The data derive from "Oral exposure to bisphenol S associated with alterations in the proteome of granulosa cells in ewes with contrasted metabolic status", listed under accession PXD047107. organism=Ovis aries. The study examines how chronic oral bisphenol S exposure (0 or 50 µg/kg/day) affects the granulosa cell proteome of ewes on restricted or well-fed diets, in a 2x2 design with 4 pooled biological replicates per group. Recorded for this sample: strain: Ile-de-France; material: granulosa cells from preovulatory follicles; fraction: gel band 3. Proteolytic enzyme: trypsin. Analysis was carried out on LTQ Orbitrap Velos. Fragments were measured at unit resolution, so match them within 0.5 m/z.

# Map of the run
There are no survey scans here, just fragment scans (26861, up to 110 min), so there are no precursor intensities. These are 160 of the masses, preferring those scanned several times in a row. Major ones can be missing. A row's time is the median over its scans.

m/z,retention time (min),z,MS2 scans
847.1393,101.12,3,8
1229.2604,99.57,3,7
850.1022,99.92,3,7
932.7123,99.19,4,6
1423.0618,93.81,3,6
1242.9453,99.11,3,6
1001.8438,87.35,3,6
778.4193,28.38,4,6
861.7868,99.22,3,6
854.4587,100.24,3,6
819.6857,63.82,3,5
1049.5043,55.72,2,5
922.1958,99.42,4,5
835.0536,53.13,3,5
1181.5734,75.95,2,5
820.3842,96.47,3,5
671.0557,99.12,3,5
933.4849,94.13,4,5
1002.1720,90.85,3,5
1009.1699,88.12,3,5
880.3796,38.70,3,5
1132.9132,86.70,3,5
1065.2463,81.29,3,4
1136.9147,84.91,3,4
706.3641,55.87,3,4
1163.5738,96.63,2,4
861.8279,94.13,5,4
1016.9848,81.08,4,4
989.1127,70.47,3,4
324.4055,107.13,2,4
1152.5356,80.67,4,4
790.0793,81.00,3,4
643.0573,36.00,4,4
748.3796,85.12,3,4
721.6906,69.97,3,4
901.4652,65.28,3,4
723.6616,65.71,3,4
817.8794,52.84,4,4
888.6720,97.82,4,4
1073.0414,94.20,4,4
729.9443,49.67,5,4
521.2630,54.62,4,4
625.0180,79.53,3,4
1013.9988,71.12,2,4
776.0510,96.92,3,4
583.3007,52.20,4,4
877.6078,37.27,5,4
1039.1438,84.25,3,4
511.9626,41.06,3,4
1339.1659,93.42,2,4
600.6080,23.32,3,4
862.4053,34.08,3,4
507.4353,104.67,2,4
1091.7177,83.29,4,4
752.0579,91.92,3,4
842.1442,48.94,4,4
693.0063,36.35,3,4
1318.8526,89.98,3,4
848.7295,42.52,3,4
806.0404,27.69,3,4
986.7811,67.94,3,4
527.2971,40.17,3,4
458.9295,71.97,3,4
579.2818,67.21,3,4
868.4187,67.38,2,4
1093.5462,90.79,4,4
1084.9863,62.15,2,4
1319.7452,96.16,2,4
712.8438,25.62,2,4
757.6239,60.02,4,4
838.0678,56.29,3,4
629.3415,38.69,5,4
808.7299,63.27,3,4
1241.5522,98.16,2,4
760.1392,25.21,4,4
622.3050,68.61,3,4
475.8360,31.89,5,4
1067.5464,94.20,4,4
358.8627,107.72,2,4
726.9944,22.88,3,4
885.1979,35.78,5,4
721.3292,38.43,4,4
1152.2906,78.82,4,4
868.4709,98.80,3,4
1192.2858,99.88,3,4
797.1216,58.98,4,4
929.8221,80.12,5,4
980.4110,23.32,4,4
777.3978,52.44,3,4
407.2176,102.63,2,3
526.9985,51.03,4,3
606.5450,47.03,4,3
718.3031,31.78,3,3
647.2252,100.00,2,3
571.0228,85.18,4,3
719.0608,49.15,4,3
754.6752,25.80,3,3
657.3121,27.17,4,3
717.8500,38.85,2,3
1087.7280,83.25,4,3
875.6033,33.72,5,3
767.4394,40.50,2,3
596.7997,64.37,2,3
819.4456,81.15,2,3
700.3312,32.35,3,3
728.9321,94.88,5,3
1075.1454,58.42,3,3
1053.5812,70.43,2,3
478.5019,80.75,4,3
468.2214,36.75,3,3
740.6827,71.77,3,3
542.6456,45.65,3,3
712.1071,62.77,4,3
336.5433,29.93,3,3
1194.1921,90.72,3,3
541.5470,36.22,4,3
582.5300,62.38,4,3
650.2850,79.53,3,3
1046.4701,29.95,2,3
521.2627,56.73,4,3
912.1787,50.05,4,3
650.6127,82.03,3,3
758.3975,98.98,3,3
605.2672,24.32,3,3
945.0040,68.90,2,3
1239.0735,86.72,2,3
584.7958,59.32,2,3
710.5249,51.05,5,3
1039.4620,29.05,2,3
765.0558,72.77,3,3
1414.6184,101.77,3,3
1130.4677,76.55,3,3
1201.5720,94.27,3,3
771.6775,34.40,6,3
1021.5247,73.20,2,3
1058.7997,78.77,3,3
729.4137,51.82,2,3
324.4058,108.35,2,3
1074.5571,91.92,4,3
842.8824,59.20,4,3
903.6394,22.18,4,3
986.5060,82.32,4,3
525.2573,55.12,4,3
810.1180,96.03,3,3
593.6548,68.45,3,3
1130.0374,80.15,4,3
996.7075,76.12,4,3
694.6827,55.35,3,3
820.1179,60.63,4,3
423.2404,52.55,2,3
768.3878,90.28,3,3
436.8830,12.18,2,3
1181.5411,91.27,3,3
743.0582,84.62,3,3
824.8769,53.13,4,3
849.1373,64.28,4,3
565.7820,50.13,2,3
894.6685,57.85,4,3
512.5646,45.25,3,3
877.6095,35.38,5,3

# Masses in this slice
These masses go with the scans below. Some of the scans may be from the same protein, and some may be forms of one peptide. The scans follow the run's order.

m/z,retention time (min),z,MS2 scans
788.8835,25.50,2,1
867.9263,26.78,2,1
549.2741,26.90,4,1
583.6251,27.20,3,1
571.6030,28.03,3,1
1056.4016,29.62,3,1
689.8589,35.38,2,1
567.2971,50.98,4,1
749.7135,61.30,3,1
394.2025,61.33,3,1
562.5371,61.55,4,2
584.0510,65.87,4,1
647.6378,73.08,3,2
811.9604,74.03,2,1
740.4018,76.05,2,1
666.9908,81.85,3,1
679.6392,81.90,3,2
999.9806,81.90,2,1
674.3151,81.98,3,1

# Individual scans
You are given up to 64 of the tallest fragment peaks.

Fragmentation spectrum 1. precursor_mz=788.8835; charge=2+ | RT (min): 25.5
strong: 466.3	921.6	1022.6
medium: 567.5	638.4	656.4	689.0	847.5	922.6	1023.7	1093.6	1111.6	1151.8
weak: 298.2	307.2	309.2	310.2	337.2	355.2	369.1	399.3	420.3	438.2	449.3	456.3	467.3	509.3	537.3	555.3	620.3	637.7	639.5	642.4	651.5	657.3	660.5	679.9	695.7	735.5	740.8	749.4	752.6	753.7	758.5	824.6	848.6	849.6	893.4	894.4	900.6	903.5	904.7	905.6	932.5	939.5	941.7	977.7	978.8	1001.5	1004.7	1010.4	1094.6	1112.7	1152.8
Assignment: AEGPAETPGEATPPPR (0.99)
Matched peaks:
| m/z | ion |
|---|---|
| 921.6 | y9 |
| 466.3 | y4 |
| 1022.6 | y10 |
| 922.6 | y9 isotope |
| 638.4 | y6 or b7-H2O |
| 1111.6 | b12 |
| 656.4 | b7 |
| 1023.7 | y10 isotope |
| 1093.6 | b12-H2O |
| 689.0 | y14++ |
| 567.5 | y5 |
| 1151.8 | y11 |
| 467.3 | y4 isotope |
| 660.5 | y13++ |
| 555.3 | b6 |
| 824.6 | y8 |
| 1094.6 | b12-H2O isotope |
| 1112.7 | b12 isotope |
| 337.2 | b4-H2O |
| 537.3 | b6-H2O |
| 1152.8 | y11 isotope |
| 449.3 | y4-NH3 |
| 939.5 | b10 |
| 903.5 | y9-H2O |
| 1004.7 | y10-H2O |
| 355.2 | b4 |
| 657.3 | b7 isotope |
| 749.4 | y7-H2O |
| 735.5 | b8-H2O |

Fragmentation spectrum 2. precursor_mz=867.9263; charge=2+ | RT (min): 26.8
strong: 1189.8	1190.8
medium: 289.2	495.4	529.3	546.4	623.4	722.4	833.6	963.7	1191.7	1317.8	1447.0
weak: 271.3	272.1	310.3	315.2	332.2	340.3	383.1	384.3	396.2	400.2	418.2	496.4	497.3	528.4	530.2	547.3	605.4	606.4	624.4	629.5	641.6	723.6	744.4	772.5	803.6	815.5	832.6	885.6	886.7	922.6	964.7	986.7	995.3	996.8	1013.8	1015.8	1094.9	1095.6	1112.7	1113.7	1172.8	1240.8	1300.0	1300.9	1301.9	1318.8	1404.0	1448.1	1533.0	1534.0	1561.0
Assignment: C[Carbamidomethyl]KEQPELQVQYQGK (0.99)
Matched peaks:
| m/z | ion |
|---|---|
| 1189.8 | y10 |
| 1190.8 | y10 isotope |
| 833.6 | y7-NH3 |
| 495.4 | y4 |
| 963.7 | y8 |
| 1447.0 | y12 |
| 722.4 | y6 |
| 529.3 | b4-NH3 |
| 546.4 | b4 |
| 1317.8 | y11 |
| 289.2 | b2 |
| 623.4 | y5 |
| 1112.7 | b9 |
| 272.1 | b2-NH3 |
| 606.4 | y5-NH3 |
| 418.2 | b3 |
| 315.2 | y3-NH3 |
| 496.4 | y4 isotope |
| 885.6 | b7 |
| 271.3 | b2-H2O |
| 723.6 | y6 isotope |
| 1095.6 | b9-NH3 |
| 772.5 | b6 |
| 964.7 | y8 isotope |
| 1240.8 | b10 |
| 605.4 | y5-H2O |
| 332.2 | y3 |
| 530.2 | b4-NH3 isotope |
| 528.4 | b4-H2O |
| 1318.8 | y11 isotope |
| 400.2 | b3-H2O |
| 886.7 | b7 isotope |
| 1113.7 | b9 isotope |
| 1448.1 | y12 isotope |
| 547.3 | b4 isotope |
| 624.4 | y5 isotope |
| 744.4 | a6 |

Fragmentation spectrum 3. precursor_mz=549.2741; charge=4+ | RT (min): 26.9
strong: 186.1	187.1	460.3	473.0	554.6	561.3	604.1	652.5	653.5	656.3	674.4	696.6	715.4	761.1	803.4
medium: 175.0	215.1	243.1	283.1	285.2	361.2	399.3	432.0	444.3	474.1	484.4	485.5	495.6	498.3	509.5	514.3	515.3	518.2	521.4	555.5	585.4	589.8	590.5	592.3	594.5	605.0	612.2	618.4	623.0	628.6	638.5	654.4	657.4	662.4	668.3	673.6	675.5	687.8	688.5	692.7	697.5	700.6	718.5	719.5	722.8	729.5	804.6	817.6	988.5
Assignment: unassigned

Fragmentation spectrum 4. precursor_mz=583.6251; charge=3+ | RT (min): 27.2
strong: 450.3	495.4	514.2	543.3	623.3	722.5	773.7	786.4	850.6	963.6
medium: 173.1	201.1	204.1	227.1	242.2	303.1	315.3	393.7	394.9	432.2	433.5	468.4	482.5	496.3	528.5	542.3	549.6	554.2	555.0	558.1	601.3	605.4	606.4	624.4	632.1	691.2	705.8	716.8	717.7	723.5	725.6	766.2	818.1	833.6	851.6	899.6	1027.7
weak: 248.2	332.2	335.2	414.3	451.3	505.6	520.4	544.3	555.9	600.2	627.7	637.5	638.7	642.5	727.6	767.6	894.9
Against scan 2, this peptide measures about 14.02 Da heavier. Recurring here: scan 2's y3, y4, y5, y6 and y8. Moved by the same mass: that scan's b2 to 303.1, b3 to 432.2, b6 to 786.4, b7 to 899.6.
Assignment: C[Propionamide]KEQPELQVQYQGK (0.75)
Matched peaks:
| m/z | ion |
|---|---|
| 623.3 | y5 |
| 495.4 | y4 |
| 722.5 | y6 |
| 850.6 | y7 |
| 786.4 | b6 |
| 773.7 | b12++ |
| 543.3 | b4-NH3 |
| 450.3 | b7++ |
| 514.2 | b8++ |
| 963.6 | y8 |
| 542.3 | b4-H2O |
| 606.4 | y5-NH3 |
| 723.5 | y6 isotope |
| 204.1 | y2 |
| 555.0 | b9-H2O++ |
| 432.2 | b3 |
| 624.4 | y5 isotope |
| 899.6 | b7 |
| 303.1 | b2 |
| 482.5 | y8++ |
| 605.4 | y5-H2O |
| 496.3 | y4 isotope |
| 1027.7 | b8 |
| 851.6 | y7 isotope |
| 332.2 | y3 |
| 414.3 | b3-H2O |
| 544.3 | b4-NH3 isotope |

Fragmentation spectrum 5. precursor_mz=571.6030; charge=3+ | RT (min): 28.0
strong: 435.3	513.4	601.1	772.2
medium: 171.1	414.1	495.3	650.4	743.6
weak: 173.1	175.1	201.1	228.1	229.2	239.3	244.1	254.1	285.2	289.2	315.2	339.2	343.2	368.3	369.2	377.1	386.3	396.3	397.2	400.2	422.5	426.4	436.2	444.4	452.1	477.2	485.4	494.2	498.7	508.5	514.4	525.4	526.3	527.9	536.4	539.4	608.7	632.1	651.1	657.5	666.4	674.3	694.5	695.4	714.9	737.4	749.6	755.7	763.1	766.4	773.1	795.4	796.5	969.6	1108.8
Assignment: GLGGEVPGSHQGSDPYR (0.99)
Matched peaks:
| m/z | ion |
|---|---|
| 772.2 | y15++ |
| 601.1 | y11++ |
| 513.4 | b6 |
| 435.3 | y3 |
| 743.6 | y14++ |
| 650.4 | y12++ |
| 414.1 | b5 |
| 495.3 | b6-H2O |
| 171.1 | b2 |
| 396.3 | b5-H2O |
| 436.2 | y3 isotope |
| 175.1 | y1 |
| 514.4 | b6 isotope |
| 714.9 | y13++ |
| 285.2 | b4 |
| 228.1 | b3 |

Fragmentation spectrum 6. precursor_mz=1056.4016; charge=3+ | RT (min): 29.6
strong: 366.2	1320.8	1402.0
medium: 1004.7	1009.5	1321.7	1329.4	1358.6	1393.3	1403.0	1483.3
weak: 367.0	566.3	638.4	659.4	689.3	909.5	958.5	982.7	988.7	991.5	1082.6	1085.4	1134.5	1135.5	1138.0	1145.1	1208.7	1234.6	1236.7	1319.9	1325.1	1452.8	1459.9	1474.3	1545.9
Assignment: DYSEPGDDDDSDSDAEEC[Carbamidomethyl]TVIGVSEDMSK (0.60)
Matched peaks:
| m/z | ion |
|---|---|
| 366.2 | b3 |
| 1393.3 | b26-H2O++ or y26-NH3++ |
| 1145.1 | y21++ |
| 1236.7 | b23++ |

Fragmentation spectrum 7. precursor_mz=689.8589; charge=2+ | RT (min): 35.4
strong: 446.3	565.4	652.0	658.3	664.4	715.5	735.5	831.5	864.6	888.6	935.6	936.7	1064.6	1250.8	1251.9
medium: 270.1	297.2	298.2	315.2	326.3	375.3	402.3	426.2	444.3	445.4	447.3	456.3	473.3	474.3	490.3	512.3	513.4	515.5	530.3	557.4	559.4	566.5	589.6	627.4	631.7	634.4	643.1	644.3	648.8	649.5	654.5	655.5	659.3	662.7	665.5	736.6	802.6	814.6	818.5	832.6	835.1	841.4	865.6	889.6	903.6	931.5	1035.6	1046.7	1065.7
Assignment: KWEAEAVYVQR (0.99)
Matched peaks:
| m/z | ion |
|---|---|
| 935.6 | y8 |
| 1064.6 | y9 |
| 735.5 | y6 |
| 1250.8 | y10 |
| 864.6 | y7 |
| 565.4 | y4 |
| 664.4 | y5 |
| 1251.9 | y10 isotope |
| 715.5 | b6 |
| 936.7 | y8 isotope |
| 814.6 | b7 |
| 1065.7 | y9 isotope |
| 298.2 | b2-NH3 |
| 736.6 | y6 isotope |
| 665.5 | y5 isotope |
| 402.3 | y3 |
| 297.2 | b2-H2O |
| 865.6 | y7 isotope |
| 444.3 | b3 |
| 426.2 | b3-H2O |
| 515.5 | b4 |
| 627.4 | b5-NH3 |
| 566.5 | y4 isotope |
| 315.2 | b2 |
| 1046.7 | y9-H2O |

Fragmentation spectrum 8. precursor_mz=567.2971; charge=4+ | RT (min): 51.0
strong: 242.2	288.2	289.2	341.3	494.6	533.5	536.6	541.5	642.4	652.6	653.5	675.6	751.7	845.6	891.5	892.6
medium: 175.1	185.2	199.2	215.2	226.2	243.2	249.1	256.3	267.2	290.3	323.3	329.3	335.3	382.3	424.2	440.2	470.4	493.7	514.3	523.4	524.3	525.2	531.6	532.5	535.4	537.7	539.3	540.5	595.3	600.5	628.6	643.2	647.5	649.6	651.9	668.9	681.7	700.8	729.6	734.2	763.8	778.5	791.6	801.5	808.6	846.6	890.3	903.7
Assignment: none found

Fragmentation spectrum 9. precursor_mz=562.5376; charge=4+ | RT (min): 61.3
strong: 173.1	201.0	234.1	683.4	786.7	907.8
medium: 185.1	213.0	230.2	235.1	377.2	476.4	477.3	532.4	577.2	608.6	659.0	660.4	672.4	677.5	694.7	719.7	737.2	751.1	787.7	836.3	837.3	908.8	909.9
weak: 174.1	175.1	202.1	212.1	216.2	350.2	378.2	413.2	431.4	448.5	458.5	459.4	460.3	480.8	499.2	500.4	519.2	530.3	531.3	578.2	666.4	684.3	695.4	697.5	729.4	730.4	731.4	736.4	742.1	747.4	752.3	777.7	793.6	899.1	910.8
Assignment: TVDNFVALATGEKGFGYKDSK (0.99)
Matched peaks:
| m/z | ion |
|---|---|
| 683.4 | y19+++ |
| 234.1 | y2 |
| 173.1 | a2 |
| 201.0 | b2 |
| 786.7 | y15++ |
| 694.7 | y13++ |
| 836.3 | y16++ |
| 751.1 | y14++ |
| 659.0 | y12++ |
| 477.3 | y4 |
| 577.2 | b5 |
| 608.6 | y11++ |
| 747.4 | b7 |
| 730.4 | b7-NH3 |
| 578.2 | b5 isotope |
| 697.5 | y6 |
| 729.4 | b7-H2O |
| 413.2 | b4-NH3 |

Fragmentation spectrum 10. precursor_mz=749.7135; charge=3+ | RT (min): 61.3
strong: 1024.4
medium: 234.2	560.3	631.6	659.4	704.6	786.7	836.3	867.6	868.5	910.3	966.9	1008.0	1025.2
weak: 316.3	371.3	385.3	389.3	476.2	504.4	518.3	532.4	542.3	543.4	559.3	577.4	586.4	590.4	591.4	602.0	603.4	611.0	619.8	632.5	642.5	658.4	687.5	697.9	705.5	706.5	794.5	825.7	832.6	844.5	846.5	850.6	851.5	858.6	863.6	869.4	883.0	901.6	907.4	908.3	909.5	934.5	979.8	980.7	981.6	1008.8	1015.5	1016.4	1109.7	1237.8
Same neutral mass as scan 9, at another charge and at about the same time. Shared peaks include scan 9's b5, y2, y15++ and y16++.
Assignment: TVDNFVALATGEKGFGYKDSK (0.90)
Matched peaks:
| m/z | ion |
|---|---|
| 1024.4 | y19++ |
| 836.3 | y16++ |
| 966.9 | y18++ |
| 560.3 | b5-NH3 |
| 786.7 | y15++ |
| 1008.0 | b19++ |
| 234.2 | y2 |
| 577.4 | b5 |
| 316.3 | b3 |
| 559.3 | b5-H2O |
| 901.6 | y8 |
| 658.4 | b6-H2O |
| 909.5 | y17++ |
| 844.5 | y7 |

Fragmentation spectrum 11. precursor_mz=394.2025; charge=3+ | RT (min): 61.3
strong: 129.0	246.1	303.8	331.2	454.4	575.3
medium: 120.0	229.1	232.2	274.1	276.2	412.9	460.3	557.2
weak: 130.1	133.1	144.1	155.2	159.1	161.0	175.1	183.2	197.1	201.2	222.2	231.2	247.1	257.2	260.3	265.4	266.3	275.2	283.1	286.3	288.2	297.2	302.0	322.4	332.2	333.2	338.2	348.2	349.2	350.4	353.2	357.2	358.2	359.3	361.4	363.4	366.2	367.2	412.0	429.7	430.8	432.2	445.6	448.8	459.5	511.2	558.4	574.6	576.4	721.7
Assignment: C[Carbamidomethyl]LWDFKVGR (0.99)
Matched peaks:
| m/z | ion |
|---|---|
| 303.8 | y5++ |
| 331.2 | y3 |
| 246.1 | a2 |
| 454.4 | y7++ |
| 575.3 | b4 |
| 274.1 | b2 |
| 557.2 | b4-H2O |
| 232.2 | y2 |
| 460.3 | b3 |
| 120.0 | immonium F |
| 459.5 | y4 |
| 576.4 | b4 isotope |
| 558.4 | b4-H2O isotope |
| 159.1 | immonium W |
| 175.1 | y1 |
| 133.1 | a1 |
| 288.2 | b4++ |

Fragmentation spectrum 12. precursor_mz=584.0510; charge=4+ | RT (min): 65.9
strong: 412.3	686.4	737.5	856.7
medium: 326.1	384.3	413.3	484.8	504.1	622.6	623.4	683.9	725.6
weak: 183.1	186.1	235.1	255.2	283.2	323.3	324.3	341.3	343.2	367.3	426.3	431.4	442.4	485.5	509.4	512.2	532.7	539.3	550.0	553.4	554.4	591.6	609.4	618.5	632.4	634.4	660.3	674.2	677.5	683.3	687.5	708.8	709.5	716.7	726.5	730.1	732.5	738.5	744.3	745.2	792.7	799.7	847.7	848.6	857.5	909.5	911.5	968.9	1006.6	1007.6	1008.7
Assignment: RPSAPIDFSQIDPGKPESILK plus a calcium ion in place of two protons (+37.947 Da), site not determined (0.90)
Matched peaks:
| m/z | ion |
|---|---|
| 412.3 | b4 |
| 737.5 | b7 |
| 686.4 | y6 |
| 856.7 | y15++ |
| 484.8 | y9++ |
| 384.3 | a4 |
| 725.6 | y13++ |
| 413.3 | b4 isotope |
| 622.6 | b6 |
| 509.4 | b5 |
| 738.5 | b7 isotope |
| 687.5 | y6 isotope |
| 341.3 | b3 |
| 323.3 | b3-H2O |
| 709.5 | a7 |
| 442.4 | y4-H2O |
| 255.2 | b5++ |

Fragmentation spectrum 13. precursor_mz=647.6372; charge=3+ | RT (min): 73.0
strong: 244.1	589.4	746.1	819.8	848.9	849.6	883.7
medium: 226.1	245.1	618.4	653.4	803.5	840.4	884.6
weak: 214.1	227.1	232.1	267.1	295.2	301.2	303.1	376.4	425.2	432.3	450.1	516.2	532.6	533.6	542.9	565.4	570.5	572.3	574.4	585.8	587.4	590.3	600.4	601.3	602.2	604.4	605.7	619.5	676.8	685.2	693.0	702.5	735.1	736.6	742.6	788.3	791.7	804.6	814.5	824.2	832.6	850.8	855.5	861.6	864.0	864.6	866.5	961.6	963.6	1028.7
Assignment: SSGAFWGYAYDGRDFIK isolated at M+1 (0.99)
Matched peaks:
| m/z | ion |
|---|---|
| 589.4 | y15+++ |
| 746.1 | y12++ |
| 883.7 | y15++ |
| 819.8 | y13++ |
| 618.4 | y16+++ or b6-H2O |
| 303.1 | b4 |
| 214.1 | b3-H2O |
| 542.9 | y9++ |
| 232.1 | b3 |
| 450.1 | b5 |

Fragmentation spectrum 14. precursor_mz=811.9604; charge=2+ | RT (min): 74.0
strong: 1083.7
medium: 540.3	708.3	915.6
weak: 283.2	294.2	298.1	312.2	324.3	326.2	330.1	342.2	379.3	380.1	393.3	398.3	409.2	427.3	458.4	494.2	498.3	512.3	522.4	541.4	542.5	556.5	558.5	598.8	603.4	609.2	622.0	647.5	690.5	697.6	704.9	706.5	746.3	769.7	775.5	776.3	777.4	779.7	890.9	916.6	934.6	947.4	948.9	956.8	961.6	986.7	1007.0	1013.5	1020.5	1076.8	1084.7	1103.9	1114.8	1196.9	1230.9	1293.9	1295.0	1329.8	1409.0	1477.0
Assignment: LTDPLPAPSQPIVFK (0.99)
Matched peaks:
| m/z | ion |
|---|---|
| 1083.7 | y10 |
| 915.6 | y8 |
| 540.3 | b5 |
| 708.3 | b7 |
| 512.3 | a5 |
| 1084.7 | y10 isotope |
| 427.3 | b4 |
| 647.5 | y12++ |
| 542.5 | y10++ |
| 603.4 | y5 |
| 1293.9 | y12 |
| 1329.8 | b13 |
| 986.7 | y9 |
| 1020.5 | b10 |
| 294.2 | y2 |
| 690.5 | b7-H2O |
| 916.6 | y8 isotope |
| 522.4 | b5-H2O |
| 393.3 | y3 |
| 541.4 | b5 isotope |
| 1295.0 | y12 isotope |

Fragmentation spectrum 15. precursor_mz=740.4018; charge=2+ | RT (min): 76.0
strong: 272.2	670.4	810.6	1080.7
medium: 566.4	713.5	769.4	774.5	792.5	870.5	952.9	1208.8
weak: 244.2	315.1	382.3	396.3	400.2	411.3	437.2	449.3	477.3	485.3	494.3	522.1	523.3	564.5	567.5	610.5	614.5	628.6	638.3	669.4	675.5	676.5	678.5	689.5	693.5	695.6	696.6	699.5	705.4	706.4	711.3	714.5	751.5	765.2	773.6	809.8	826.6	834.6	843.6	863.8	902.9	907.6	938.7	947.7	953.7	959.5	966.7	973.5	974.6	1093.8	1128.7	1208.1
Assignment: SLAQPLTVPWDPR (0.99)
Matched peaks:
| m/z | ion |
|---|---|
| 670.4 | y5 |
| 1080.7 | y9 |
| 810.6 | b8 |
| 272.2 | y2 or b3 |
| 792.5 | b8-H2O |
| 1208.8 | y10 or b11 |
| 769.4 | y6 |
| 870.5 | y7 |
| 711.3 | b7 |
| 400.2 | b4 |
| 610.5 | b6 |
| 693.5 | b7-H2O |
| 244.2 | a3 |
| 382.3 | b4-H2O |
| 907.6 | b9 |
| 1093.8 | b10 |

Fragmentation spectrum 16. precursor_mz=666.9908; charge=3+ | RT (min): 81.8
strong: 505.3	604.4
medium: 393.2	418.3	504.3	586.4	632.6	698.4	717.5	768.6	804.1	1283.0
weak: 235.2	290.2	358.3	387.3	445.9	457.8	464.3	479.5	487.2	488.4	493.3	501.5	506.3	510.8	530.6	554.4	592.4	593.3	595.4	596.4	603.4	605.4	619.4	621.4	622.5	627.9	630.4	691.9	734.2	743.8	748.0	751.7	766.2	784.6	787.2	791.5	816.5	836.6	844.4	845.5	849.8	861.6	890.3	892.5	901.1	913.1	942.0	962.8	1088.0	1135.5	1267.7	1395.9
Assignment: DGGYAWEIKDFLVSQDR (0.99)
Matched peaks:
| m/z | ion |
|---|---|
| 604.4 | y5 |
| 505.3 | y4 |
| 418.3 | y3 |
| 698.4 | b12++ |
| 717.5 | y6 |
| 804.1 | y13++ |
| 768.6 | y12++ |
| 586.4 | y5-H2O |
| 393.2 | b4 |
| 487.2 | y4-H2O |
| 748.0 | b13++ |
| 791.5 | b14++ |
| 892.5 | b8 |
| 1135.5 | b10 |
| 605.4 | y5 isotope |
| 464.3 | b5 |
| 290.2 | y2 |
| 510.8 | b9++ |
| 506.3 | y4 isotope |
| 554.4 | y9++ |
| 913.1 | b16++ |

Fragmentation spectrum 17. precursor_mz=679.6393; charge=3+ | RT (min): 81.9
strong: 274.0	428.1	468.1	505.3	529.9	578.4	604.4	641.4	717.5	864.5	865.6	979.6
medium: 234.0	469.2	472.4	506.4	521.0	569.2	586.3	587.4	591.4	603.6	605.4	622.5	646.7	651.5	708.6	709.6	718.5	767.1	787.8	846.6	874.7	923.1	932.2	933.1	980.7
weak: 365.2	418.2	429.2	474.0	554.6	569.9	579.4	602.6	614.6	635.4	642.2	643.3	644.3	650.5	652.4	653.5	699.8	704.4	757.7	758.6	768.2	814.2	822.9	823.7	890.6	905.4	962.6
Against scan 16, this peptide measures about 37.95 Da heavier. Recurring here: scan 16's y3, y4, y5 and y9++. Moved by the same mass, divided by the ion's charge: scan 16's b9++ to 529.9, b13++ to 767.1, b16++ to 932.2, y13++ to 822.9.
Assignment: DGGYAWEIKDFLVSQDR with a calcium ion in place of two protons (+37.947 Da); the site is not settled (0.90)
Matched peaks:
| m/z | ion |
|---|---|
| 604.4 | y5 |
| 864.5 | y7 |
| 717.5 | y6 or b12++ |
| 505.3 | y4 |
| 578.4 | b10-H2O++ |
| 641.4 | y16+++ |
| 979.6 | y8 |
| 865.6 | y7 isotope |
| 529.9 | b9++ |
| 767.1 | b13++ |
| 587.4 | b10++ |
| 605.4 | y5 isotope |
| 932.2 | b16++ |
| 521.0 | b9-H2O++ |
| 980.7 | y8 isotope |
| 506.4 | y4 isotope |
| 708.6 | b12-H2O++ |
| 586.3 | y5-H2O |
| 874.7 | b15++ |
| 603.6 | y14+++ |
| 923.1 | b16-H2O++ |
| 822.9 | y13++ |
| 418.2 | y3 |
| 365.2 | a4 |
| 962.6 | y8-NH3 |
| 554.6 | y9++ |

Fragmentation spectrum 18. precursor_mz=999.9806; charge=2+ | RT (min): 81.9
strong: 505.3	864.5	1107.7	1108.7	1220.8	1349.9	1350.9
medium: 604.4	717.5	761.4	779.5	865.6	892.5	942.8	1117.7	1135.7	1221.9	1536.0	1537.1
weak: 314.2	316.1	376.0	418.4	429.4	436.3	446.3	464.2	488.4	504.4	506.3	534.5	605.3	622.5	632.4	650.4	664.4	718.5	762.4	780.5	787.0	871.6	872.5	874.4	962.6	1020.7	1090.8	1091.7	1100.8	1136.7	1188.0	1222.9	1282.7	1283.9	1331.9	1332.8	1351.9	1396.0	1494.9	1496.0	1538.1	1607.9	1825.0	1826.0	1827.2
The same neutral mass as scan 16, at another charge and at about the same time. Shared peaks include that scan's b5, b8, b10, y3, y4, y5 and y6.
Assignment: DGGYAWEIKDFLVSQDR (0.99)
Matched peaks:
| m/z | ion |
|---|---|
| 1107.7 | y9 |
| 864.5 | y7 |
| 1220.8 | y10 |
| 1349.9 | y11 |
| 1108.7 | y9 isotope |
| 505.3 | y4 |
| 1350.9 | y11 isotope |
| 865.6 | y7 isotope |
| 1221.9 | y10 isotope |
| 604.4 | y5 |
| 717.5 | y6 |
| 1135.7 | b10 |
| 1537.1 | y12 isotope |
| 1536.0 | y12 |
| 779.5 | b7 |
| 942.8 | y16++ |
| 761.4 | b7-H2O |
| 892.5 | b8 |
| 1117.7 | b10-H2O |
| 1136.7 | b10 isotope |
| 1331.9 | y11-H2O |
| 605.3 | y5 isotope |
| 874.4 | b8-H2O |
| 962.6 | y8-NH3 |
| 1494.9 | b13 |
| 446.3 | b5-H2O |
| 506.3 | y4 isotope |
| 762.4 | b7-H2O isotope |
| 780.5 | b7 isotope |
| 464.2 | b5 |
| 718.5 | y6 isotope |
| 650.4 | b6 |
| 1825.0 | b16 |
| 418.4 | y3 |
| 1282.7 | b11 |
| 488.4 | y4-NH3 |
| 632.4 | b6-H2O |
| 1496.0 | b13 isotope |
| 622.5 | a6 |
| 1396.0 | b12 |
| 436.3 | a5 |
| 1020.7 | b9 |

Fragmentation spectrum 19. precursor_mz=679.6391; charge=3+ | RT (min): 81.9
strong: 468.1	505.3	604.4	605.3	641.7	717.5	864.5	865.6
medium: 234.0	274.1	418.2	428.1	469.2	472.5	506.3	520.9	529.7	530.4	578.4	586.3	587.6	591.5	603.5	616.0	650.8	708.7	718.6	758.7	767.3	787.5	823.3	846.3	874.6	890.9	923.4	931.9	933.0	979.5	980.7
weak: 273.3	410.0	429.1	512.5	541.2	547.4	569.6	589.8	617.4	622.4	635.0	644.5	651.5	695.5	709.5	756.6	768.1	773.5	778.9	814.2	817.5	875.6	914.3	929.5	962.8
The same precursor as scan 17 and at about the same time. The peaks in common include that scan's b10++, b15++, y3, y4, y5, y7, y8 and y16+++.
Assignment: DGGYAWEIKDFLVSQDR and a calcium ion in place of two protons (+37.947 Da), position not fixed by the fragments (0.90)
Matched peaks:
| m/z | ion |
|---|---|
| 604.4 | y5 |
| 717.5 | y6 or b12++ |
| 864.5 | y7 |
| 505.3 | y4 |
| 865.6 | y7 isotope |
| 605.3 | y5 isotope |
| 641.7 | y16+++ |
| 529.7 | b9++ |
| 578.4 | b10-H2O++ |
| 587.6 | b10++ |
| 933.0 | y15++ |
| 979.5 | y8 |
| 520.9 | b9-H2O++ |
| 980.7 | y8 isotope |
| 787.5 | y12++ |
| 418.2 | y3 |
| 506.3 | y4 isotope |
| 874.6 | b15++ |
| 622.4 | a6 or y15+++ |
| 273.3 | y2-NH3 |
| 817.5 | b7 |

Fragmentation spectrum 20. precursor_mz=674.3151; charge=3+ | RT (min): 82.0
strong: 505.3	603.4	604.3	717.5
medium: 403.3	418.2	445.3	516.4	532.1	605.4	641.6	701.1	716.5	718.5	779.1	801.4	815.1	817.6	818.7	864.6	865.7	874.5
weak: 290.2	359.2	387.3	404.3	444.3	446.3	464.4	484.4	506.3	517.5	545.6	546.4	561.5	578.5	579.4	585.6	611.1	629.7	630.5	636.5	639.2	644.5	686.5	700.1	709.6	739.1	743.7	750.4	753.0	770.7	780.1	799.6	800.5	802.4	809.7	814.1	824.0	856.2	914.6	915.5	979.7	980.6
Relative to scan 16, this peptide measures about 21.97 Da heavier. The peaks in common include scan 16's b5, y2, y3, y4, y5 and y6. Moved by the same mass, divided by the ion's charge: that scan's b8 to 914.6, b12++ to 709.6, y13++ to 815.1.
Assignment: DGGYAWEIKDFLVSQDR, carrying a sodium ion in place of a proton (+21.982 Da) at an undetermined site (0.90)
Matched peaks:
| m/z | ion |
|---|---|
| 604.3 | y5 |
| 505.3 | y4 |
| 717.5 | y6 |
| 605.4 | y5 isotope |
| 801.4 | b7 |
| 864.6 | y7 |
| 815.1 | y13++ |
| 418.2 | y3 |
| 718.5 | y6 isotope |
| 979.7 | y8 |
| 709.6 | b12++ |
| 686.5 | y11++ |
| 914.6 | b8 |
| 506.3 | y4 isotope |
| 980.6 | y8 isotope |
| 290.2 | y2 |
| 464.4 | b5 |

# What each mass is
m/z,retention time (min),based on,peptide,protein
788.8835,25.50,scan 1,AEGPAETPGEATPPPR,MESD
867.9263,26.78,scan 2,C[Carbamidomethyl]KEQPELQVQYQGK,Follistatin (A0A836CXM7)
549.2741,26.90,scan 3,unknown,-
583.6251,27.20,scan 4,C[Propionamide]KEQPELQVQYQGK (uncertain),"Follistatin (A0A836CXM7), if the peptide is right"
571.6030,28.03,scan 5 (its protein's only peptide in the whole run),GLGGEVPGSHQGSDPYR,Transmembrane protein 205 (A0A836A348) (rests on one peptide)
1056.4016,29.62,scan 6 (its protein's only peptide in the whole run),DYSEPGDDDDSDSDAEEC[Carbamidomethyl]TVIGVSEDMSK (uncertain),"DNTTIP2, if the peptide is right (rests on one peptide)"
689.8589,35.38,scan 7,KWEAEAVYVQR,Zinc-alpha-2-glycoprotein (A0A835ZKB3)
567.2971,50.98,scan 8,unknown,-
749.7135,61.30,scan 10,TVDNFVALATGEKGFGYKDSK,PPIB
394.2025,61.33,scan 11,C[Carbamidomethyl]LWDFKVGR,Follistatin (A0A836CXM7)
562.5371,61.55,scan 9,TVDNFVALATGEKGFGYKDSK,PPIB
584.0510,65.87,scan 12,"RPSAPIDFSQIDPGKPESILK and a calcium ion in place of two protons (+37.947 Da), position not fixed by the fragments",MESD
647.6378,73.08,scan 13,SSGAFWGYAYDGRDFIK isolated at M+1,Zinc-alpha-2-glycoprotein (A0A835ZKB3)
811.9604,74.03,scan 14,LTDPLPAPSQPIVFK,Uncharacterized protein (A0AC11C5U8)
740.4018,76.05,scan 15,SLAQPLTVPWDPR,Zinc-alpha-2-glycoprotein (A0A835ZKB3)
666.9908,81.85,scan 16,DGGYAWEIKDFLVSQDR,MESD
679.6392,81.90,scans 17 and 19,DGGYAWEIKDFLVSQDR with a calcium ion in place of two protons (+37.947 Da); the site is not settled,MESD
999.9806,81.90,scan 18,DGGYAWEIKDFLVSQDR,MESD
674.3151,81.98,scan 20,"DGGYAWEIKDFLVSQDR plus a sodium ion in place of a proton (+21.982 Da), site not determined",MESD

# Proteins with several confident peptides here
- Scans 1, 12, 16, 17, 18, 19 and 20: 3 peptides of Mesoderm development LRP chaperone (MESD, A0AC11CIY2). These scans cover residues 32-47, 84-104 and 161-177 of its 232 residues.
- Scans 2 and 11: 2 peptides of Follistatin (JEQ12_006866, A0A836CXM7). These scans cover residues 150-163 and 256-264 of its 344 residues. Scan 4 may belong here too.
- Scans 7, 13 and 15: 3 peptides of Zinc-alpha-2-glycoprotein (JEQ12_012694, A0A835ZKB3). These scans cover residues 155-171, 192-202 and 311-323 of its 327 residues.